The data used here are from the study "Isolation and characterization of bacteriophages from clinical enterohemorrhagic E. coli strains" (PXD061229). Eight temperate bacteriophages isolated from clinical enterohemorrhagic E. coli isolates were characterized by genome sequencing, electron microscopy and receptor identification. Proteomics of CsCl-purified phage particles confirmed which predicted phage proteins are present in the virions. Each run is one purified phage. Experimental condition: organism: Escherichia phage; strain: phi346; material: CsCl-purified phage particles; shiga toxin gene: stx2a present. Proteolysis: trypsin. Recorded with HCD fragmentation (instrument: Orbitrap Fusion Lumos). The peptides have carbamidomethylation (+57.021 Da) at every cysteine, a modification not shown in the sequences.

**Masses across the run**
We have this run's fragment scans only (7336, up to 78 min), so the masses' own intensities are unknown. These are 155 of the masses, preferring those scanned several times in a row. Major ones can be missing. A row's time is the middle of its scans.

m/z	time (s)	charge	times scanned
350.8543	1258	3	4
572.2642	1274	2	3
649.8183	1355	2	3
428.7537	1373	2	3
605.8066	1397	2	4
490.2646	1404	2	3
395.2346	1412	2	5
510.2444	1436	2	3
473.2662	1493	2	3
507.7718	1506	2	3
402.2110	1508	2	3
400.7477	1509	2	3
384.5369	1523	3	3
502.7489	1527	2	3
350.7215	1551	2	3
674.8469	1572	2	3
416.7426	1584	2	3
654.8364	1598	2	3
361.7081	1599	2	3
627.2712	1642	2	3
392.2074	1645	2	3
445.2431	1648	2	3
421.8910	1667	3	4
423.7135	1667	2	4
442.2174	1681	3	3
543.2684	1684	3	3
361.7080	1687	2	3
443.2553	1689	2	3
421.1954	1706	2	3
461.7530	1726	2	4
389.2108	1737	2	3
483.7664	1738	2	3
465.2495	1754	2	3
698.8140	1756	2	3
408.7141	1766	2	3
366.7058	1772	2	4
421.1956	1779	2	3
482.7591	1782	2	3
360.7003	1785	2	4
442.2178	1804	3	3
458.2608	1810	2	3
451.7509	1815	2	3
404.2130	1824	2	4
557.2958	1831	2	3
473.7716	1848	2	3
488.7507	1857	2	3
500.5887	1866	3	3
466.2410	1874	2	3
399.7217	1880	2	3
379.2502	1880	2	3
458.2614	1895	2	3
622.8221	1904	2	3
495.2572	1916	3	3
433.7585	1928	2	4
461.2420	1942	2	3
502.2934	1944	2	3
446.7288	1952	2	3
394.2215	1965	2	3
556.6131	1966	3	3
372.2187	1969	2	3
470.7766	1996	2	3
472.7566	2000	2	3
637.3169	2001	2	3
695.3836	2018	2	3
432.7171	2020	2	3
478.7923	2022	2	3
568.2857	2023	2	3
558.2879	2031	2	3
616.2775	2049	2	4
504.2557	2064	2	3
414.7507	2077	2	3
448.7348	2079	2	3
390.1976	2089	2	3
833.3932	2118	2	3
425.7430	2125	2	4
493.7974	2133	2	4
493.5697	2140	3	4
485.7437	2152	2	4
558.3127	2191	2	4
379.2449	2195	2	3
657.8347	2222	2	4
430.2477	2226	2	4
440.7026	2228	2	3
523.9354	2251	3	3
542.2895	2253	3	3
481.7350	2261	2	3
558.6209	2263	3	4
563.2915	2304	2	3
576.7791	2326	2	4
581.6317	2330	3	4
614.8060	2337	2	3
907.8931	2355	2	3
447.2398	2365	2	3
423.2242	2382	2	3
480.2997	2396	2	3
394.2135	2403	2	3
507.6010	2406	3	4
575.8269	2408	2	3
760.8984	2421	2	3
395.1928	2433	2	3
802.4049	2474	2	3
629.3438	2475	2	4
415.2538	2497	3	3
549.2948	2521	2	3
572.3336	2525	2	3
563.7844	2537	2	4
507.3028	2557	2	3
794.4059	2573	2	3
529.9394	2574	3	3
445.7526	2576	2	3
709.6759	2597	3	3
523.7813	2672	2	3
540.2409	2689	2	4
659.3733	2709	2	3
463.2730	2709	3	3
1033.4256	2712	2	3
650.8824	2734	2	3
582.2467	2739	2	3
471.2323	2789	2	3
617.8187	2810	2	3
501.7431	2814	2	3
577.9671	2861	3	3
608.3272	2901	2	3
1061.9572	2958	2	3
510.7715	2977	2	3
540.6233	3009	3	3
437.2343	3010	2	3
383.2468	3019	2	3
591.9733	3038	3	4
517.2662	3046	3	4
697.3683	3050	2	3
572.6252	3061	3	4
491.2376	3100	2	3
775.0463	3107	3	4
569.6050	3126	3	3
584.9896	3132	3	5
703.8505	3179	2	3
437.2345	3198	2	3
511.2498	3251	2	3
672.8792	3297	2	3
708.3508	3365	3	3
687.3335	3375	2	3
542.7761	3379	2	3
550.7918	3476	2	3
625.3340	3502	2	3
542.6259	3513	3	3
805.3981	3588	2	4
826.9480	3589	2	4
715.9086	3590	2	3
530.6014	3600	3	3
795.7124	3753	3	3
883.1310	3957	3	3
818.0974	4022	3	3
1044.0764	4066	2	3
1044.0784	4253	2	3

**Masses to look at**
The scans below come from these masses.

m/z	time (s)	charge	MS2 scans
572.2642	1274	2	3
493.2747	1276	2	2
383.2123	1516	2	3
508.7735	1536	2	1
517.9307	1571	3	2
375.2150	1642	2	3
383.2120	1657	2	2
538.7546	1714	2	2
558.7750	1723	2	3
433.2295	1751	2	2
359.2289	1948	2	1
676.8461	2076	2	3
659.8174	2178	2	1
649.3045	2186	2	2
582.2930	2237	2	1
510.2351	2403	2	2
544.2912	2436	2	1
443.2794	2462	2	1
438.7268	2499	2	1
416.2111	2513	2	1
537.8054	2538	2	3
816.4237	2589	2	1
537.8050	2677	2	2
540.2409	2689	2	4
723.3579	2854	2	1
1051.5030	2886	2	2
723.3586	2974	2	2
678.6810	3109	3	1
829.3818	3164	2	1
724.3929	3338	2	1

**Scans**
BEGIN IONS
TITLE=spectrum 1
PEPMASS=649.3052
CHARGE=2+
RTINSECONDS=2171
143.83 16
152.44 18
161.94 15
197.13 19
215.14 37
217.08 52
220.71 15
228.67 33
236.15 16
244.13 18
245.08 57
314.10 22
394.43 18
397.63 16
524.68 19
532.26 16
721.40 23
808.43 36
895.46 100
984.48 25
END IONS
Identified fragments: y(6) 721.40 | y(7) 808.43 | y(8) 895.46 | b(2) 245.08 | b(3)-H2O 314.10 | a(2) 217.08
Proposed peptide: DESASSASQFIR
Estimated confidence: 90%
Other candidates: none

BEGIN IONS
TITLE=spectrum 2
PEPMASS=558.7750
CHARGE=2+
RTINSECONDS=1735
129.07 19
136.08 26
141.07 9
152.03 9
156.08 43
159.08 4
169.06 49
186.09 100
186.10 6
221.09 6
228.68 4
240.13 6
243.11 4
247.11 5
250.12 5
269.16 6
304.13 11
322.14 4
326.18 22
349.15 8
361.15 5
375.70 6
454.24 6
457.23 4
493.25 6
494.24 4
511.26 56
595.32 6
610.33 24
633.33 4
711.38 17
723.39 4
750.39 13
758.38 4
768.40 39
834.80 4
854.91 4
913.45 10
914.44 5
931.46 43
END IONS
Identified fragments: y(1) 156.08 | y(2) 269.16 | y(3) 326.18 | y(4) 454.24 | y(5) 511.26 | y(6) 610.33 | y(7) 711.38 | y(8) 768.40 | y(9) 931.46 | b(2) 186.09 | b(3) 349.15 | y(5)-NH3 494.24 | y(8)-H2O 750.39 | y(8)-H2O++ 375.70 | y(9)-H2O 913.45 | y(9)-NH3 914.44 | y(9)-H2O++ 457.23 | b(2)-NH3 169.06 | int. GT-H2O 141.07 | int. GT 159.08 | int. YG 221.09 | int. GQG 243.11 | int. YGT-H2O 304.13 | int. YGT 322.14 | imm. Y 136.08
Proposed peptide: GQYGTVGQGLH
Estimated confidence: 99%
Other candidates: none

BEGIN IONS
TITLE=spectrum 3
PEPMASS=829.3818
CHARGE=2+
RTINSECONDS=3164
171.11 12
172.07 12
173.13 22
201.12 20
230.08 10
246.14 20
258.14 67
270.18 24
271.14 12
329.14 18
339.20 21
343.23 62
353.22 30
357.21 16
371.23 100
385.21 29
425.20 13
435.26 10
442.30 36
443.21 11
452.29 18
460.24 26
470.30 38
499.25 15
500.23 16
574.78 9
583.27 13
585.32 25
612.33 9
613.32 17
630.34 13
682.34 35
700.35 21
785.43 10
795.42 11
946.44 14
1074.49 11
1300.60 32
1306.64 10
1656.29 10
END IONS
Identified fragments: y(9) 1074.49 | y(11) 1300.60 | b(2) 172.07 | b(3) 271.14 | b(9) 946.44
Proposed peptide: GNVSPEQFSDAFGFR
Estimated confidence: 65%
Other candidates: none

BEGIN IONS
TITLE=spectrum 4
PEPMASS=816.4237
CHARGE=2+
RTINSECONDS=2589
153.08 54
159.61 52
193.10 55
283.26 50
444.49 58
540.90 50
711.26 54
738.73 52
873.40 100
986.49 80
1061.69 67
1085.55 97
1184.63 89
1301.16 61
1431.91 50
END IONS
Identified fragments: y(8) 873.40 | y(9) 986.49 | y(10) 1085.55 | y(11) 1184.63 | a(2) 193.10
Proposed peptide: GYNLVVLDSQNNPAK
Estimated confidence: 90%
Other candidates: none

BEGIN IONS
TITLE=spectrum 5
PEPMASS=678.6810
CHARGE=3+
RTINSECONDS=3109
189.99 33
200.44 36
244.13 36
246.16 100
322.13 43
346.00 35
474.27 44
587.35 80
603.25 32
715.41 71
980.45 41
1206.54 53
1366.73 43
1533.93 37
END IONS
Identified fragments: y(2) 246.16 | y(4) 474.27 | y(5) 587.35 | y(6) 715.41 | b(8) 980.45 | b(10) 1206.54
Proposed peptide: WLAEHIDDPEIQIIDAR
Estimated confidence: 90%
Other candidates: none

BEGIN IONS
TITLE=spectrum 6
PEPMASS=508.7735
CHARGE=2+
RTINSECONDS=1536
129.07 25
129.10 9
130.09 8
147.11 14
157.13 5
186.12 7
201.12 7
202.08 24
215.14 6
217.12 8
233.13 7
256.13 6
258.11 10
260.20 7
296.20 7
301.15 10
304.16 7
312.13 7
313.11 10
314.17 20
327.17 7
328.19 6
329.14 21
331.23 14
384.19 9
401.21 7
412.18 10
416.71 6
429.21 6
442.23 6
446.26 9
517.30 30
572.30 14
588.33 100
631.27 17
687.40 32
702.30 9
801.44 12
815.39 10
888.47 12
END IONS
Identified fragments: y(1) 147.11 | y(2) 260.20 | y(3) 331.23 | y(4) 446.26 | y(5) 517.30 | y(6) 588.33 | y(7) 687.40 | y(8) 801.44 | y(9) 888.47 | b(2) 129.07 | b(5) 429.21 | y(1)-H2O 129.10 | y(1)-NH3 130.09 | b(4)-H2O 312.13 | b(4)-NH3 313.11 | b(5)-NH3 412.18 | a(5) 401.21 | int. SN 202.08 | int. AAD 258.11 | int. SNV 301.15 | int. AADA 329.14
Proposed peptide: GASNVAADAIK
Estimated confidence: 99%
Other candidates: none

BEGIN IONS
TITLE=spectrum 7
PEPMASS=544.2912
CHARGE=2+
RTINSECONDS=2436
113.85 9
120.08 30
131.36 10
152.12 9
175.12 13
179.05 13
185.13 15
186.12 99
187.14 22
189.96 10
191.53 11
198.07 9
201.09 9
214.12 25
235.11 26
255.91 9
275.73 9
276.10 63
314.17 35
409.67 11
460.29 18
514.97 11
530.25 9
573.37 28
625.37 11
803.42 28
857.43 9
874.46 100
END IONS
Identified fragments: y(1) 175.12 | y(4) 460.29 | y(5) 573.37 | y(7) 803.42 | y(8) 874.46 | b(2) 214.12 | y(8)-NH3 857.43 | a(2) 186.12 | int. LA 185.13
Proposed peptide: NVADDLATIR
Estimated confidence: 99%
Other candidates: none

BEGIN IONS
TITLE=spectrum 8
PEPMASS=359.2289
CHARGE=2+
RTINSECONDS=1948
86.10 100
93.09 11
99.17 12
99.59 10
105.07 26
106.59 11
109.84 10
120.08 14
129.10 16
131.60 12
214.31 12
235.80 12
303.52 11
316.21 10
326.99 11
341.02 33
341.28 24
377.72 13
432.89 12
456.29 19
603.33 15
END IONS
Identified fragments: -
Proposed peptide: no confident match

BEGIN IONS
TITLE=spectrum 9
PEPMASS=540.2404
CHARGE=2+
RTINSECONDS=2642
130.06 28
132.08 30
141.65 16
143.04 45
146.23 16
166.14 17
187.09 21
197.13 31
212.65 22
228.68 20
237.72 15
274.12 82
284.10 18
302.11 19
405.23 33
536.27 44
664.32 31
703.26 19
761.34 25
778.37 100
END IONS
Identified fragments: y(3) 405.23 | y(4) 536.27 | y(5) 664.32 | y(6) 778.37 | b(2) 302.11 | y(6)-NH3 761.34 | b(2)-H2O 284.10 | a(2) 274.12
Proposed peptide: DWNQMMVR
Estimated confidence: 99%
Other candidates: none

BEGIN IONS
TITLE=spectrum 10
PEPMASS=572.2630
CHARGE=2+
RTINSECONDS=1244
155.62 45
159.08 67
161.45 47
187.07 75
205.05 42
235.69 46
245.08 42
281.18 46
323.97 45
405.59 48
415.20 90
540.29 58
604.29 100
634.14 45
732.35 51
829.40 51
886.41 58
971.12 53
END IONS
Identified fragments: y(6) 604.29 | y(7) 732.35 | y(8) 829.40 | y(8)++ 415.20 | y(9) 886.41 | b(2) 187.07 | a(2) 159.08
Proposed peptide: GEAGPQGPM(+15.99)GAR
Estimated confidence: 90%
Other candidates: none

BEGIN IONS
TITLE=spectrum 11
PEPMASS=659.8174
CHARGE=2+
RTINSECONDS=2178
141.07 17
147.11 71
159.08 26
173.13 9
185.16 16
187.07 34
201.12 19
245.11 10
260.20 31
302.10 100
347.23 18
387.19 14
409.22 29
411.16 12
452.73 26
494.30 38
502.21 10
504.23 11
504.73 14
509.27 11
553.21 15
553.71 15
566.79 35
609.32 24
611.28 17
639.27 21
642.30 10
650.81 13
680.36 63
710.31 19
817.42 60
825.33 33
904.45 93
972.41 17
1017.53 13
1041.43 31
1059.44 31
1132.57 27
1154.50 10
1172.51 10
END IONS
Identified fragments: y(1) 147.11 | y(2) 260.20 | y(3) 347.23 | y(4) 494.30 | y(5) 609.32 | y(6) 680.36 | y(7) 817.42 | y(7)++ 409.22 | y(8) 904.45 | y(8)++ 452.73 | y(9) 1017.53 | y(9)++ 509.27 | y(10) 1132.57 | y(10)++ 566.79 | b(2) 187.07 | b(3) 302.10 | b(5) 502.21 | b(6) 639.27 | b(7) 710.31 | b(8) 825.33 | b(9) 972.41 | b(10) 1059.44 | b(11) 1172.51 | b(10)-H2O 1041.43 | b(11)-H2O 1154.50 | a(2) 159.08 | a(6) 611.28 | precursor-H2O++ 650.81 | int. LS-CO 173.13 | int. LS 201.12 | int. SHAD 411.16
Proposed peptide: GEDLSHADFSLK
Estimated confidence: 99%
Other candidates: none

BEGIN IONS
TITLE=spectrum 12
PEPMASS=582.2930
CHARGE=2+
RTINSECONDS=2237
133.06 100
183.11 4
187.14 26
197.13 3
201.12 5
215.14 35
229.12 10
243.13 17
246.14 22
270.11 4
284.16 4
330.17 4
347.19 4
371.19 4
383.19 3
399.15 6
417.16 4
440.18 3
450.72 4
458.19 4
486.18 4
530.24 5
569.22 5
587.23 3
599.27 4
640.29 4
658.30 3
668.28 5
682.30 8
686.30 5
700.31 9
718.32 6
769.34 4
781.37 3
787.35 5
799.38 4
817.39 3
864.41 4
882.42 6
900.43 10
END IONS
Identified fragments: y(1) 133.06 | y(2) 246.14 | y(3) 347.19 | b(2) 243.13 | b(5) 530.24 | b(7) 718.32 | b(8) 817.39 | y(2)-NH3 229.12 | y(3)-NH3 330.17 | b(4)-H2O 383.19 | b(6)-H2O 599.27 | b(7)-H2O 700.31 | b(8)-H2O 799.38 | b(9)-H2O 900.43 | a(2) 215.14 | int. TV-H2O 183.11 | int. TV 201.12 | int. EGTE 417.16
Proposed peptide: IEGTESTVTLN
Estimated confidence: 99%
Other candidates: none

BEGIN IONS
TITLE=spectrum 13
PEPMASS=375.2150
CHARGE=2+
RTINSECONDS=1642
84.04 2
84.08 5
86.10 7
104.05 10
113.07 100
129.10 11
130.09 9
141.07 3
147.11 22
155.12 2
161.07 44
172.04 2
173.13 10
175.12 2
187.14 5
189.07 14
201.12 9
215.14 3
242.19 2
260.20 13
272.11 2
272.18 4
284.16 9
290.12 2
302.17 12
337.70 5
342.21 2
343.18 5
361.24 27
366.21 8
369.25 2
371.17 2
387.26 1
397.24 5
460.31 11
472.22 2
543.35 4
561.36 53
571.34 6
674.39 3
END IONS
Identified fragments: y(1) 147.11 | y(2) 260.20 | y(3) 361.24 | y(4) 460.31 | y(5) 561.36 | b(2) 189.07 | b(3) 290.12 | y(1)-H2O 129.10 | y(1)-NH3 130.09 | y(2)-H2O 242.19 | y(5)-H2O 543.35 | y(5)-H2O++ 272.18 | y(6)-H2O 674.39 | y(6)-H2O++ 337.70 | b(3)-H2O 272.11 | b(4)-H2O 371.17 | b(5)-H2O 472.22 | a(2) 161.07 | precursor-H2O++ 366.21 | int. TV-CO 173.13 | int. TI-CO 187.14 | int. TV 201.12 | int. TI 215.14 | int. TVT-H2O 284.16 | int. TVT 302.17 | imm. K-NH3 84.08 | imm. L/I 86.10 | imm. M 104.05
Proposed peptide: GMTVTIK
Estimated confidence: 99%
Other candidates: none

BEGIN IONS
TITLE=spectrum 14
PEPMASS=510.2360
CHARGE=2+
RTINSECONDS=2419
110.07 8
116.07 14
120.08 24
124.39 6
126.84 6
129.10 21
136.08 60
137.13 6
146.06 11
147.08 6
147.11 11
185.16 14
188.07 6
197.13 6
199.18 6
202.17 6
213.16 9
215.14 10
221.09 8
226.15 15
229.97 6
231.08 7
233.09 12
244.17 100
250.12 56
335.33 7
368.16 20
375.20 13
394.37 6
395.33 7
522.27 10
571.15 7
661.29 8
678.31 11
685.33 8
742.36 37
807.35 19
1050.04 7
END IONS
Identified fragments: y(1) 147.11 | y(2) 244.17 | y(3) 375.20 | y(4) 522.27 | y(5) 685.33 | y(6) 742.36 | y(1)-H2O 129.10 | y(2)-H2O 226.15 | a(2) 250.12 | int. YG 221.09 | int. GYF 368.16 | imm. F 120.08 | imm. Y 136.08
Proposed peptide: NYGYFMPK
Estimated confidence: 99%
Other candidates: none

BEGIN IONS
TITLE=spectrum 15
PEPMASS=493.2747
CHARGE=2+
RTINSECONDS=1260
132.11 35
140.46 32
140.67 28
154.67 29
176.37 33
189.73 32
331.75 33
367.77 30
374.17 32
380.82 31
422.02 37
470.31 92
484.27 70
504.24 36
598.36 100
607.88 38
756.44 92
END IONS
Identified fragments: y(4) 470.31 | y(6) 598.36 | y(8) 756.44 | precursor-H2O++ 484.27
Proposed peptide: QTSAGAPVVR
Estimated confidence: 90%
Other candidates: none

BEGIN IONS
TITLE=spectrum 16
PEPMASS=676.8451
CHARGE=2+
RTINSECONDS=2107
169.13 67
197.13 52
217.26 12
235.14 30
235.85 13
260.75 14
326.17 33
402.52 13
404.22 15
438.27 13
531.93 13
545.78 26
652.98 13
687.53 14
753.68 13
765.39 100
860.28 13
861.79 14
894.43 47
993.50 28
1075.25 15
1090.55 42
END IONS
Identified fragments: y(3) 404.22 | y(6) 765.39 | y(7) 894.43 | y(8) 993.50 | y(9) 1090.55 | y(9)++ 545.78 | a(2) 235.14 | int. VP-CO 169.13 | int. VP 197.13 | int. PVE 326.17
Proposed peptide: YVPVEPYTTQR
Estimated confidence: 99%
Other candidates: none

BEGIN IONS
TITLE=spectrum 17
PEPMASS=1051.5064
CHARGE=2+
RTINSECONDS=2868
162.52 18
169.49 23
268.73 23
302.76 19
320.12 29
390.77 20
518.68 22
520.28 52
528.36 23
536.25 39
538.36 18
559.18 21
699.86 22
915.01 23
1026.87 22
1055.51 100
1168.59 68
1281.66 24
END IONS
Identified fragments: y(4) 520.28 | y(9) 1055.51 | y(10) 1168.59 | b(3) 320.12 | int. PTAEH 536.25
Proposed peptide: GDFVADDTILPTAEHPEFK
Estimated confidence: 90%
Other candidates: none

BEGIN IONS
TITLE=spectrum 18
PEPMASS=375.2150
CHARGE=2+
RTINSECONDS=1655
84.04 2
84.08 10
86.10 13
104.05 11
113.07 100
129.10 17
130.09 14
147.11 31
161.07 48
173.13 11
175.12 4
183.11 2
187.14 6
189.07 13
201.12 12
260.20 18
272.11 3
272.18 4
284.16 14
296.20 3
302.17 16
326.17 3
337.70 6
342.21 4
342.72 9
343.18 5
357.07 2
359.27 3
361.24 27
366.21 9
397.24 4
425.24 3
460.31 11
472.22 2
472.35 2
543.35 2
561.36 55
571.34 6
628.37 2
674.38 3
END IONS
The same precursor as scan 13 and at about the same time. Shared peaks include scan 13's b(2), y(1), y(2), y(3), y(4) and y(5).
Identified fragments: y(1) 147.11 | y(2) 260.20 | y(3) 361.24 | y(4) 460.31 | y(5) 561.36 | b(2) 189.07 | y(1)-H2O 129.10 | y(1)-NH3 130.09 | y(5)-H2O 543.35 | y(5)-H2O++ 272.18 | y(6)-H2O 674.38 | y(6)-H2O++ 337.70 | b(3)-H2O 272.11 | b(5)-H2O 472.22 | a(2) 161.07 | precursor-H2O++ 366.21 | int. TV-CO 173.13 | int. TV-H2O 183.11 | int. TV 201.12 | int. TVT-H2O 284.16 | int. TVT 302.17 | imm. K-NH3 84.08 | imm. L/I 86.10 | imm. M 104.05
Proposed peptide: GMTVTIK
Estimated confidence: 99%
Other candidates: none

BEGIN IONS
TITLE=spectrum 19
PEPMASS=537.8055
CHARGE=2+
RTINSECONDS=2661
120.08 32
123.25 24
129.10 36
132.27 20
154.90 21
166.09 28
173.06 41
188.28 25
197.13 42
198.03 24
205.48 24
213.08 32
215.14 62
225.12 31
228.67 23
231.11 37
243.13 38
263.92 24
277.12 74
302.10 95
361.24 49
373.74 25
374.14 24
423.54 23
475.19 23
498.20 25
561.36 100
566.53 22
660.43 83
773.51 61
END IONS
Identified fragments: y(3) 361.24 | y(5) 561.36 | y(6) 660.43 | y(7) 773.51 | b(2) 173.06 | b(3) 302.10 | y(1)-H2O 129.10
Proposed peptide: DGELVTVTIK
Estimated confidence: 99%
Other candidates: none

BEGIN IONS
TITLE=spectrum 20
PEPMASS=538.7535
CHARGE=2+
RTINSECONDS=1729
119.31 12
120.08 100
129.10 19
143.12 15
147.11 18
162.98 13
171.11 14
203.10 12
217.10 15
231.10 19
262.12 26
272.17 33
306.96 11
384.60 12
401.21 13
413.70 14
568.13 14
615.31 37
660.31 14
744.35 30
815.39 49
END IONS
Identified fragments: y(2) 272.17 | y(3) 401.21 | y(5) 615.31 | y(6) 744.35 | y(7) 815.39 | b(2) 262.12 | imm. F 120.08
Proposed peptide: FNAEVDEPR
Estimated confidence: 99%
Other candidates: none

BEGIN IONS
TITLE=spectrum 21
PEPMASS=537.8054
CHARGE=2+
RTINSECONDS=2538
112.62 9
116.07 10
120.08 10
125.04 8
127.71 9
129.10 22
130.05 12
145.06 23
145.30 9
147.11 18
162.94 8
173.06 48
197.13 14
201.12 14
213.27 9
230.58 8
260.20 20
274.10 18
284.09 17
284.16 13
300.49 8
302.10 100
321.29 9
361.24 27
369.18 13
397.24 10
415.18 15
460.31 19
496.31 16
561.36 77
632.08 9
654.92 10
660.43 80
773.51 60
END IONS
The same precursor as scan 19, but 2 min earlier. Shared peaks include scan 19's b(2), b(3), y(3), y(5), y(6) and y(7).
Identified fragments: y(1) 147.11 | y(2) 260.20 | y(3) 361.24 | y(4) 460.31 | y(5) 561.36 | y(6) 660.43 | y(7) 773.51 | b(2) 173.06 | b(3) 302.10 | b(4) 415.18 | y(1)-H2O 129.10 | b(3)-H2O 284.09 | a(2) 145.06 | a(3) 274.10 | int. VT 201.12
Proposed peptide: DGELVTVTIK
Estimated confidence: 99%
Other candidates: none

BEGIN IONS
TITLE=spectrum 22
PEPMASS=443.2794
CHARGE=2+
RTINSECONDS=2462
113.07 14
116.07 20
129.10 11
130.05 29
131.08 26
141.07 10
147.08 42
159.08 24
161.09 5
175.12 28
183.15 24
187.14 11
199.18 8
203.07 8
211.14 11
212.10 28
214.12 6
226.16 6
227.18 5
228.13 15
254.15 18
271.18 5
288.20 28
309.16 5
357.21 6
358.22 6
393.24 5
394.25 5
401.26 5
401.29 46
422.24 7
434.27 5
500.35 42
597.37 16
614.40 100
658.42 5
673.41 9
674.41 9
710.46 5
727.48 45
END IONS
Identified fragments: y(1) 175.12 | y(2) 288.20 | y(3) 401.29 | y(4) 500.35 | y(5) 614.40 | y(6) 727.48 | b(2) 159.08 | y(2)-NH3 271.18 | y(5)-NH3 597.37 | y(6)-NH3 710.46 | b(2)-H2O 141.07 | b(3)-H2O 254.15 | a(2) 131.08 | precursor-H2O++ 434.27 | int. LL-CO 199.18 | int. NV 214.12 | int. LL 227.18 | int. LN 228.13
Proposed peptide: GTLNVLLR
Estimated confidence: 99%
Other candidates: none

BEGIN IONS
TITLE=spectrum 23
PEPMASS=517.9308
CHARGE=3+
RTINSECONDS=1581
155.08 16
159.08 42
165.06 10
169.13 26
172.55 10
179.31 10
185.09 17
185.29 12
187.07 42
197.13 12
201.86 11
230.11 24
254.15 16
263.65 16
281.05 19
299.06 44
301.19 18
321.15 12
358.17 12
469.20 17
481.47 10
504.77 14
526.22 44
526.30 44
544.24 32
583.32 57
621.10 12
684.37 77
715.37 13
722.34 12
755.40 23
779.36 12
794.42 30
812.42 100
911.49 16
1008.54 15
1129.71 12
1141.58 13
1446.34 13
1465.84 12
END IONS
Identified fragments: y(3) 301.19 | y(5) 526.30 | y(5)++ 263.65 | y(6) 583.32 | y(7) 684.37 | y(8) 755.40 | y(9) 812.42 | y(10) 911.49 | y(11) 1008.54 | y(11)++ 504.77 | b(2) 187.07 | b(7) 544.24 | y(9)-H2O 794.42 | b(6)-H2O 469.20 | b(7)-H2O 526.22 | a(2) 159.08 | int. GP 155.08 | int. PV-CO 169.13 | int. PV 197.13 | int. TGA 230.11 | int. GPV 254.15
Proposed peptide: GETGAAGPVGATGPQGPK
Estimated confidence: 99%
Other candidates: none

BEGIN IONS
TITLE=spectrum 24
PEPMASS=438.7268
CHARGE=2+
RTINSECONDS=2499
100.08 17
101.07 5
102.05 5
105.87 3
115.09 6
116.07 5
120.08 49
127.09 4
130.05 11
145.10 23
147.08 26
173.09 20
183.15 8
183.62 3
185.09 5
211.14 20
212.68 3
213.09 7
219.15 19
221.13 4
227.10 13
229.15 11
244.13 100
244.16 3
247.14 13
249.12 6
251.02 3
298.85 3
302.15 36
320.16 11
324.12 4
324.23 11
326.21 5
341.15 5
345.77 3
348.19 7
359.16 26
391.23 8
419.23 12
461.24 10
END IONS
Identified fragments: y(1) 147.08 | y(2) 244.13 | y(3) 359.16 | b(2) 173.09 | b(3) 320.16 | b(4) 419.23 | y(1)-NH3 130.05 | y(2)-NH3 227.10 | y(3)-H2O 341.15 | b(3)-H2O 302.15 | a(2) 145.10 | a(4) 391.23 | int. DP-CO 185.09 | int. DP 213.09 | int. FV-CO 219.15 | int. TF-CO 221.13 | int. FV 247.14 | int. TF 249.12 | int. TFV 348.19 | int. FVVD 461.24 | imm. Q 101.07 | imm. F 120.08
Proposed peptide: ATFVVDPQ
Estimated confidence: 99%
Other candidates: none

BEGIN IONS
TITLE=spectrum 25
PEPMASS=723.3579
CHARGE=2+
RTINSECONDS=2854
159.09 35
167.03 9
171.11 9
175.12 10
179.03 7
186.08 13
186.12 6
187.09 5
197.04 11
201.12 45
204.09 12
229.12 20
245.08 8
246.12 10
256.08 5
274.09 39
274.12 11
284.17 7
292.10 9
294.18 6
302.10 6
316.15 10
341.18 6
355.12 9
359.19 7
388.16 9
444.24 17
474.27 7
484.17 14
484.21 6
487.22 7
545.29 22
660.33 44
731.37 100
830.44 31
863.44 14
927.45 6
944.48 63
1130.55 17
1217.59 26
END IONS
Identified fragments: y(1) 175.12 | y(4) 474.27 | y(6) 660.33 | y(7) 731.37 | y(8) 830.44 | y(9) 944.48 | y(10) 1130.55 | y(11) 1217.59 | b(2) 229.12 | b(3) 316.15 | y(9)-NH3 927.45 | a(2) 201.12 | int. VA 171.11 | int. SW-CO 246.12 | int. SW 274.12 | int. SWN 388.16 | imm. W 159.09
Proposed peptide: DISWNVAGEEAVR
Estimated confidence: 99%
Other candidates: none

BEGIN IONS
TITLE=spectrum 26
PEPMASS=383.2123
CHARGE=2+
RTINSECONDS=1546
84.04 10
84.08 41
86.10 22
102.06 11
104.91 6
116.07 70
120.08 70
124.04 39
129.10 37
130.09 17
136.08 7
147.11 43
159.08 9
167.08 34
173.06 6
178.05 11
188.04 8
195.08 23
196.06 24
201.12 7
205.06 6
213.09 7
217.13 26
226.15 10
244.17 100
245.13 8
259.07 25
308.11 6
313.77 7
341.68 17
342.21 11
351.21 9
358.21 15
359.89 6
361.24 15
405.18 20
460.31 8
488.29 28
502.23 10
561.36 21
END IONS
Compared with scan 13, the neutral mass is about 15.99 Da heavier. Recurring here: scan 13's y(1), y(3), y(4) and y(5). Shifted by that mass: that scan's b(2) to 205.06.
Identified fragments: y(1) 147.11 | y(3) 361.24 | y(4) 460.31 | y(5) 561.36 | b(2) 205.06 | b(4) 405.18 | y(1)-H2O 129.10 | y(1)-NH3 130.09 | precursor-CH4SO++ 351.21 | imm. K-NH3 84.08 | imm. L/I 86.10
Proposed peptide: GM(+15.99)TVTIK
Estimated confidence: 98%
Other candidates: none

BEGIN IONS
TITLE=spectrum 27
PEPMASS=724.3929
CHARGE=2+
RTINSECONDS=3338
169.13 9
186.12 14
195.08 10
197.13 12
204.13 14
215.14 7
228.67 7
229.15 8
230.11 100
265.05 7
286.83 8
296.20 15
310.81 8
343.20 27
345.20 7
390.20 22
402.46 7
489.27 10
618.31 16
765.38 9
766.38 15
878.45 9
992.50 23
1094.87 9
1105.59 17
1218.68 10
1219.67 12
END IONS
Identified fragments: y(2) 204.13 | y(4) 390.20 | y(5) 489.27 | y(6) 618.31 | y(7) 765.38 | y(8) 878.45 | y(9) 992.50 | y(10) 1105.59 | y(11) 1218.68 | b(2) 230.11 | b(3) 343.20 | y(2)-H2O 186.12 | y(11) isotope 1219.67
Proposed peptide: TQLINLFEVADGK
Estimated confidence: 99%
Other candidates: none

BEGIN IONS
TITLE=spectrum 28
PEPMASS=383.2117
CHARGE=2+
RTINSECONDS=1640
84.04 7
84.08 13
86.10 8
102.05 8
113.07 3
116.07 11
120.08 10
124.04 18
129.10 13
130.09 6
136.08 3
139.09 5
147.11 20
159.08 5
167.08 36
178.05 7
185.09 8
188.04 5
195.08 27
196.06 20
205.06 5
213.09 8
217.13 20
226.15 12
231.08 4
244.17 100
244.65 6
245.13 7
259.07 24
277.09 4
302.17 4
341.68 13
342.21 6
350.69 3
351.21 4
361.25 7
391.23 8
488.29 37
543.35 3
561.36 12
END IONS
The same precursor as scan 26, but 2 min later. The peaks in common include that scan's b(2), y(1), y(3) and y(5).
Identified fragments: y(1) 147.11 | y(3) 361.25 | y(5) 561.36 | b(2) 205.06 | y(1)-H2O 129.10 | y(1)-NH3 130.09 | y(5)-H2O 543.35 | precursor-CH4SO++ 351.21 | imm. K-NH3 84.08 | imm. L/I 86.10
Proposed peptide: GM(+15.99)TVTIK
Estimated confidence: 55%
Other candidates: none

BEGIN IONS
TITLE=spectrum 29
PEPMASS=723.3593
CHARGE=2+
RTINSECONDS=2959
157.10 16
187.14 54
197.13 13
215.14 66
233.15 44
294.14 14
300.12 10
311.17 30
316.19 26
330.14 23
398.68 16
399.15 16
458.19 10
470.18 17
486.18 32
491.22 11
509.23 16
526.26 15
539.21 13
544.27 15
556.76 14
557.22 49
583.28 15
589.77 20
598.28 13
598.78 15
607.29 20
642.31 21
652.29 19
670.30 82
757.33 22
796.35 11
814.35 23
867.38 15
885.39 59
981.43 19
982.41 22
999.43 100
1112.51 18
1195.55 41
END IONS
Identified fragments: y(2) 233.15 | b(3) 300.12 | b(5) 486.18 | b(6) 557.22 | b(7) 670.30 | b(8) 757.33 | b(9) 814.35 | b(10) 885.39 | b(11) 999.43 | b(12) 1112.51 | y(2)-H2O 215.14 | y(3)-H2O 316.19 | b(6)-H2O 539.21 | b(7)-H2O 652.29 | b(9)-H2O 796.35 | b(10)-H2O 867.38 | b(11)-H2O 981.43 | b(11)-NH3 982.41 | b(13)-H2O 1195.55 | a(2) 157.10 | a(5) 458.19 | a(7) 642.31 | int. SGAN 330.14 | int. PDGE 399.15 | int. PDGEA 470.18
Proposed peptide: SPDGEAISGANITLT
Estimated confidence: 99%
Other candidates: none

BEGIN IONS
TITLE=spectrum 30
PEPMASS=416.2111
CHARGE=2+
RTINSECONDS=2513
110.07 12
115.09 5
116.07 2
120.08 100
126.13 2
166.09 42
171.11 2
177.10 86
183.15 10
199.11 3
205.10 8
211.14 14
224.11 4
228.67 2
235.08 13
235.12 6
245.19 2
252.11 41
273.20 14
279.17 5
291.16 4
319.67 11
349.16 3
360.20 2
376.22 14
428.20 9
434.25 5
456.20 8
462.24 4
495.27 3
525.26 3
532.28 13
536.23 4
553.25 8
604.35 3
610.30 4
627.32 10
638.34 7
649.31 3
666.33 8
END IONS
Identified fragments: y(1) 166.09 | y(2) 279.17 | y(3) 376.22 | y(5) 627.32 | b(2) 205.10 | b(4) 456.20 | b(5) 553.25 | b(6) 666.33 | y(4)-H2O 495.27 | y(5)-NH3 610.30 | b(5)-NH3 536.23 | b(6)-NH3 649.31 | a(2) 177.10 | a(4) 428.20 | a(5) 525.26 | a(6) 638.34 | int. PL-CO 183.15 | int. PL 211.14 | int. NH-CO 224.11 | int. HP 235.12 | int. NH 252.11 | int. NHP 349.16 | int. NHPL 462.24 | imm. H 110.07 | imm. F 120.08
Proposed peptide: GFNHPLF
Estimated confidence: 90%
Other candidates: none

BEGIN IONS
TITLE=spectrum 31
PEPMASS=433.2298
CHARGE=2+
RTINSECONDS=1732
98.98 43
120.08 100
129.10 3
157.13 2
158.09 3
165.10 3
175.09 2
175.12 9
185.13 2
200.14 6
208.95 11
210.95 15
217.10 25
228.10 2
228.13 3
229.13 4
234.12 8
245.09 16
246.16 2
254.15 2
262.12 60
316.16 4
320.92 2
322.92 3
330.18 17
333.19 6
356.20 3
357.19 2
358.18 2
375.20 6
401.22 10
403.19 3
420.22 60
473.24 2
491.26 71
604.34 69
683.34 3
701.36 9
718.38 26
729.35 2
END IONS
Identified fragments: y(1) 175.12 | y(2) 246.16 | y(3) 333.19 | y(4) 420.22 | y(5) 491.26 | y(6) 604.34 | y(7) 718.38 | b(2) 262.12 | b(3) 375.20 | y(1)-NH3 158.09 | y(2)-NH3 229.13 | y(3)-NH3 316.16 | y(4)-NH3 403.19 | y(5)-H2O 473.24 | y(7)-NH3 701.36 | b(2)-NH3 245.09 | b(3)-H2O 357.19 | b(3)-NH3 358.18 | a(2) 234.12 | int. LA-CO 157.13 | int. LA 185.13 | int. NL-CO 200.14 | int. NL 228.13 | imm. F 120.08
Proposed peptide: FNLASSAR
Estimated confidence: 99%
Other candidates: none

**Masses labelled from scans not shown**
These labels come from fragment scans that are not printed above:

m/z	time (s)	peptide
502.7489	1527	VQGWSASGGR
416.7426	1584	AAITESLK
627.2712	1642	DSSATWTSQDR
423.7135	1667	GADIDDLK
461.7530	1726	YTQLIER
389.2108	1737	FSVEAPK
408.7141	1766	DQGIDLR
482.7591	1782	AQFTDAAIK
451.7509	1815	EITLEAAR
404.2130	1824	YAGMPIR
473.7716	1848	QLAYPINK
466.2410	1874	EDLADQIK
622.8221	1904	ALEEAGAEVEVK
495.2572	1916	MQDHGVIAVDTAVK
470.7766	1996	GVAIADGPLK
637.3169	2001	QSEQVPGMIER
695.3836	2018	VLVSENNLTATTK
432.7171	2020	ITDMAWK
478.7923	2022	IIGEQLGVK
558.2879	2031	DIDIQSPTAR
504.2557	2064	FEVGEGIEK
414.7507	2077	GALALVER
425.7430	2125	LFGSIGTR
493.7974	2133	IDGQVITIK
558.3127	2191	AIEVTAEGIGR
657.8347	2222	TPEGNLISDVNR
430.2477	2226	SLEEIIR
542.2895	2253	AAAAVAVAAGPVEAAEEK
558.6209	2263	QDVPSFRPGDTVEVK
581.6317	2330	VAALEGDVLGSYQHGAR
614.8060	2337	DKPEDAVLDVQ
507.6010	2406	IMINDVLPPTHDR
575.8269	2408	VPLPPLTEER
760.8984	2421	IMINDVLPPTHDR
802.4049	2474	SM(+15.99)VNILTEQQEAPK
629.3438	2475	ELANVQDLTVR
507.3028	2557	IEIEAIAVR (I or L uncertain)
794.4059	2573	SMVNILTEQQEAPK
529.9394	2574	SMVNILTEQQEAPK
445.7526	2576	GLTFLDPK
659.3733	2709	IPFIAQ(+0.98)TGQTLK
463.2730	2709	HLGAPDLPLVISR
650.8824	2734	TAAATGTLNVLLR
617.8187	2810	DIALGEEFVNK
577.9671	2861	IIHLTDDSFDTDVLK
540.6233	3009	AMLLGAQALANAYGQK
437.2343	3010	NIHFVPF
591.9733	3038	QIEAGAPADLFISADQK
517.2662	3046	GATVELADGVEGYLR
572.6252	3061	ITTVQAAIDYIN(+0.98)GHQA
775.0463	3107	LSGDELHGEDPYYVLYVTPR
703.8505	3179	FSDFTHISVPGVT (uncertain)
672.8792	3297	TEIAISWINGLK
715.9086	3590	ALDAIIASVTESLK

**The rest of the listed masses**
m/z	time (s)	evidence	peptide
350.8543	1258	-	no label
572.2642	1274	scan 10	GEAGPQGPM(+15.99)GAR
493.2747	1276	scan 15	QTSAGAPVVR
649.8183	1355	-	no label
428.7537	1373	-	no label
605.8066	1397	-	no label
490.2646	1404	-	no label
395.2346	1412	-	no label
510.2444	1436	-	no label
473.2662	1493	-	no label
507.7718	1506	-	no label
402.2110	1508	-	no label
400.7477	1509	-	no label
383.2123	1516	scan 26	GM(+15.99)TVTIK
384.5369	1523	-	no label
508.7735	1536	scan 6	GASNVAADAIK
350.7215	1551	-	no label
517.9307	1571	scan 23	GETGAAGPVGATGPQGPK
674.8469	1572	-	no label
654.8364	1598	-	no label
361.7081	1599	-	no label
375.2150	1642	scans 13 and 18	GMTVTIK
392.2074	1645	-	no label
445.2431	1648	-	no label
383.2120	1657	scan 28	GM(+15.99)TVTIK (uncertain)
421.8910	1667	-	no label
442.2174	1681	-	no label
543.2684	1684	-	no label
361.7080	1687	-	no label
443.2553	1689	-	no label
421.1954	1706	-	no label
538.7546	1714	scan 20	FNAEVDEPR
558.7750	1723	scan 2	GQYGTVGQGLH
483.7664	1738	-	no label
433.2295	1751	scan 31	FNLASSAR
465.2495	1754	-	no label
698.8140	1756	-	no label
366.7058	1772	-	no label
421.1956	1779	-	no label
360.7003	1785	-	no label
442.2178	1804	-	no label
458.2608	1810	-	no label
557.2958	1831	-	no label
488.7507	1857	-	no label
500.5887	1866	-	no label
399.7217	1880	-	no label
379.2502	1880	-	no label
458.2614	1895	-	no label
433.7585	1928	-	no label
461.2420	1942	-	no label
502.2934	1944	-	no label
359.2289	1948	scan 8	no label
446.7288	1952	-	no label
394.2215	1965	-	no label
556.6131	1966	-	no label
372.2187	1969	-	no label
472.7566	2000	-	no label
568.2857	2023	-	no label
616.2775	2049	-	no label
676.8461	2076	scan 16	YVPVEPYTTQR
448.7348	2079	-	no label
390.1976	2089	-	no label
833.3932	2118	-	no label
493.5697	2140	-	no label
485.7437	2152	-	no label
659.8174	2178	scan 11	GEDLSHADFSLK
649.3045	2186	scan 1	DESASSASQFIR
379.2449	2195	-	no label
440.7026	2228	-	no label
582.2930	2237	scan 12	IEGTESTVTLN
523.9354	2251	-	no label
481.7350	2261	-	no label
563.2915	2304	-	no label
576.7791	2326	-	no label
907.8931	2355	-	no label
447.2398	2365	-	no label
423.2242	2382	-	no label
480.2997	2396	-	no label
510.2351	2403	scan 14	NYGYFMPK
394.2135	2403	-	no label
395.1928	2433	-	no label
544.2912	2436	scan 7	NVADDLATIR
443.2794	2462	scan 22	GTLNVLLR
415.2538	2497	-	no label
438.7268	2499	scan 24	ATFVVDPQ
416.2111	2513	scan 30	GFNHPLF
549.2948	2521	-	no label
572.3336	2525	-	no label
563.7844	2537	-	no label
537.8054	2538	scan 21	DGELVTVTIK
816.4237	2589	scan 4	GYNLVVLDSQNNPAK
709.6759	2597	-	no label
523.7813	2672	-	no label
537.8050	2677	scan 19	DGELVTVTIK
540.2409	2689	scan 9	DWNQMMVR
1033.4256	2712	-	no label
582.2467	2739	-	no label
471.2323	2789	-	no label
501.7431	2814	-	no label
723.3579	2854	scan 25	DISWNVAGEEAVR
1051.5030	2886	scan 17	GDFVADDTILPTAEHPEFK
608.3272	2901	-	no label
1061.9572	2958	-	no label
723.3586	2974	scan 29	SPDGEAISGANITLT
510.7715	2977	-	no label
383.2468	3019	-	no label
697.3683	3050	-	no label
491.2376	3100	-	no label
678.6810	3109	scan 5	WLAEHIDDPEIQIIDAR
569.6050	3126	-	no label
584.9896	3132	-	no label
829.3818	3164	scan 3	GNVSPEQFSDAFGFR (uncertain)
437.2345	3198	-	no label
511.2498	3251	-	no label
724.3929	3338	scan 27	TQLINLFEVADGK
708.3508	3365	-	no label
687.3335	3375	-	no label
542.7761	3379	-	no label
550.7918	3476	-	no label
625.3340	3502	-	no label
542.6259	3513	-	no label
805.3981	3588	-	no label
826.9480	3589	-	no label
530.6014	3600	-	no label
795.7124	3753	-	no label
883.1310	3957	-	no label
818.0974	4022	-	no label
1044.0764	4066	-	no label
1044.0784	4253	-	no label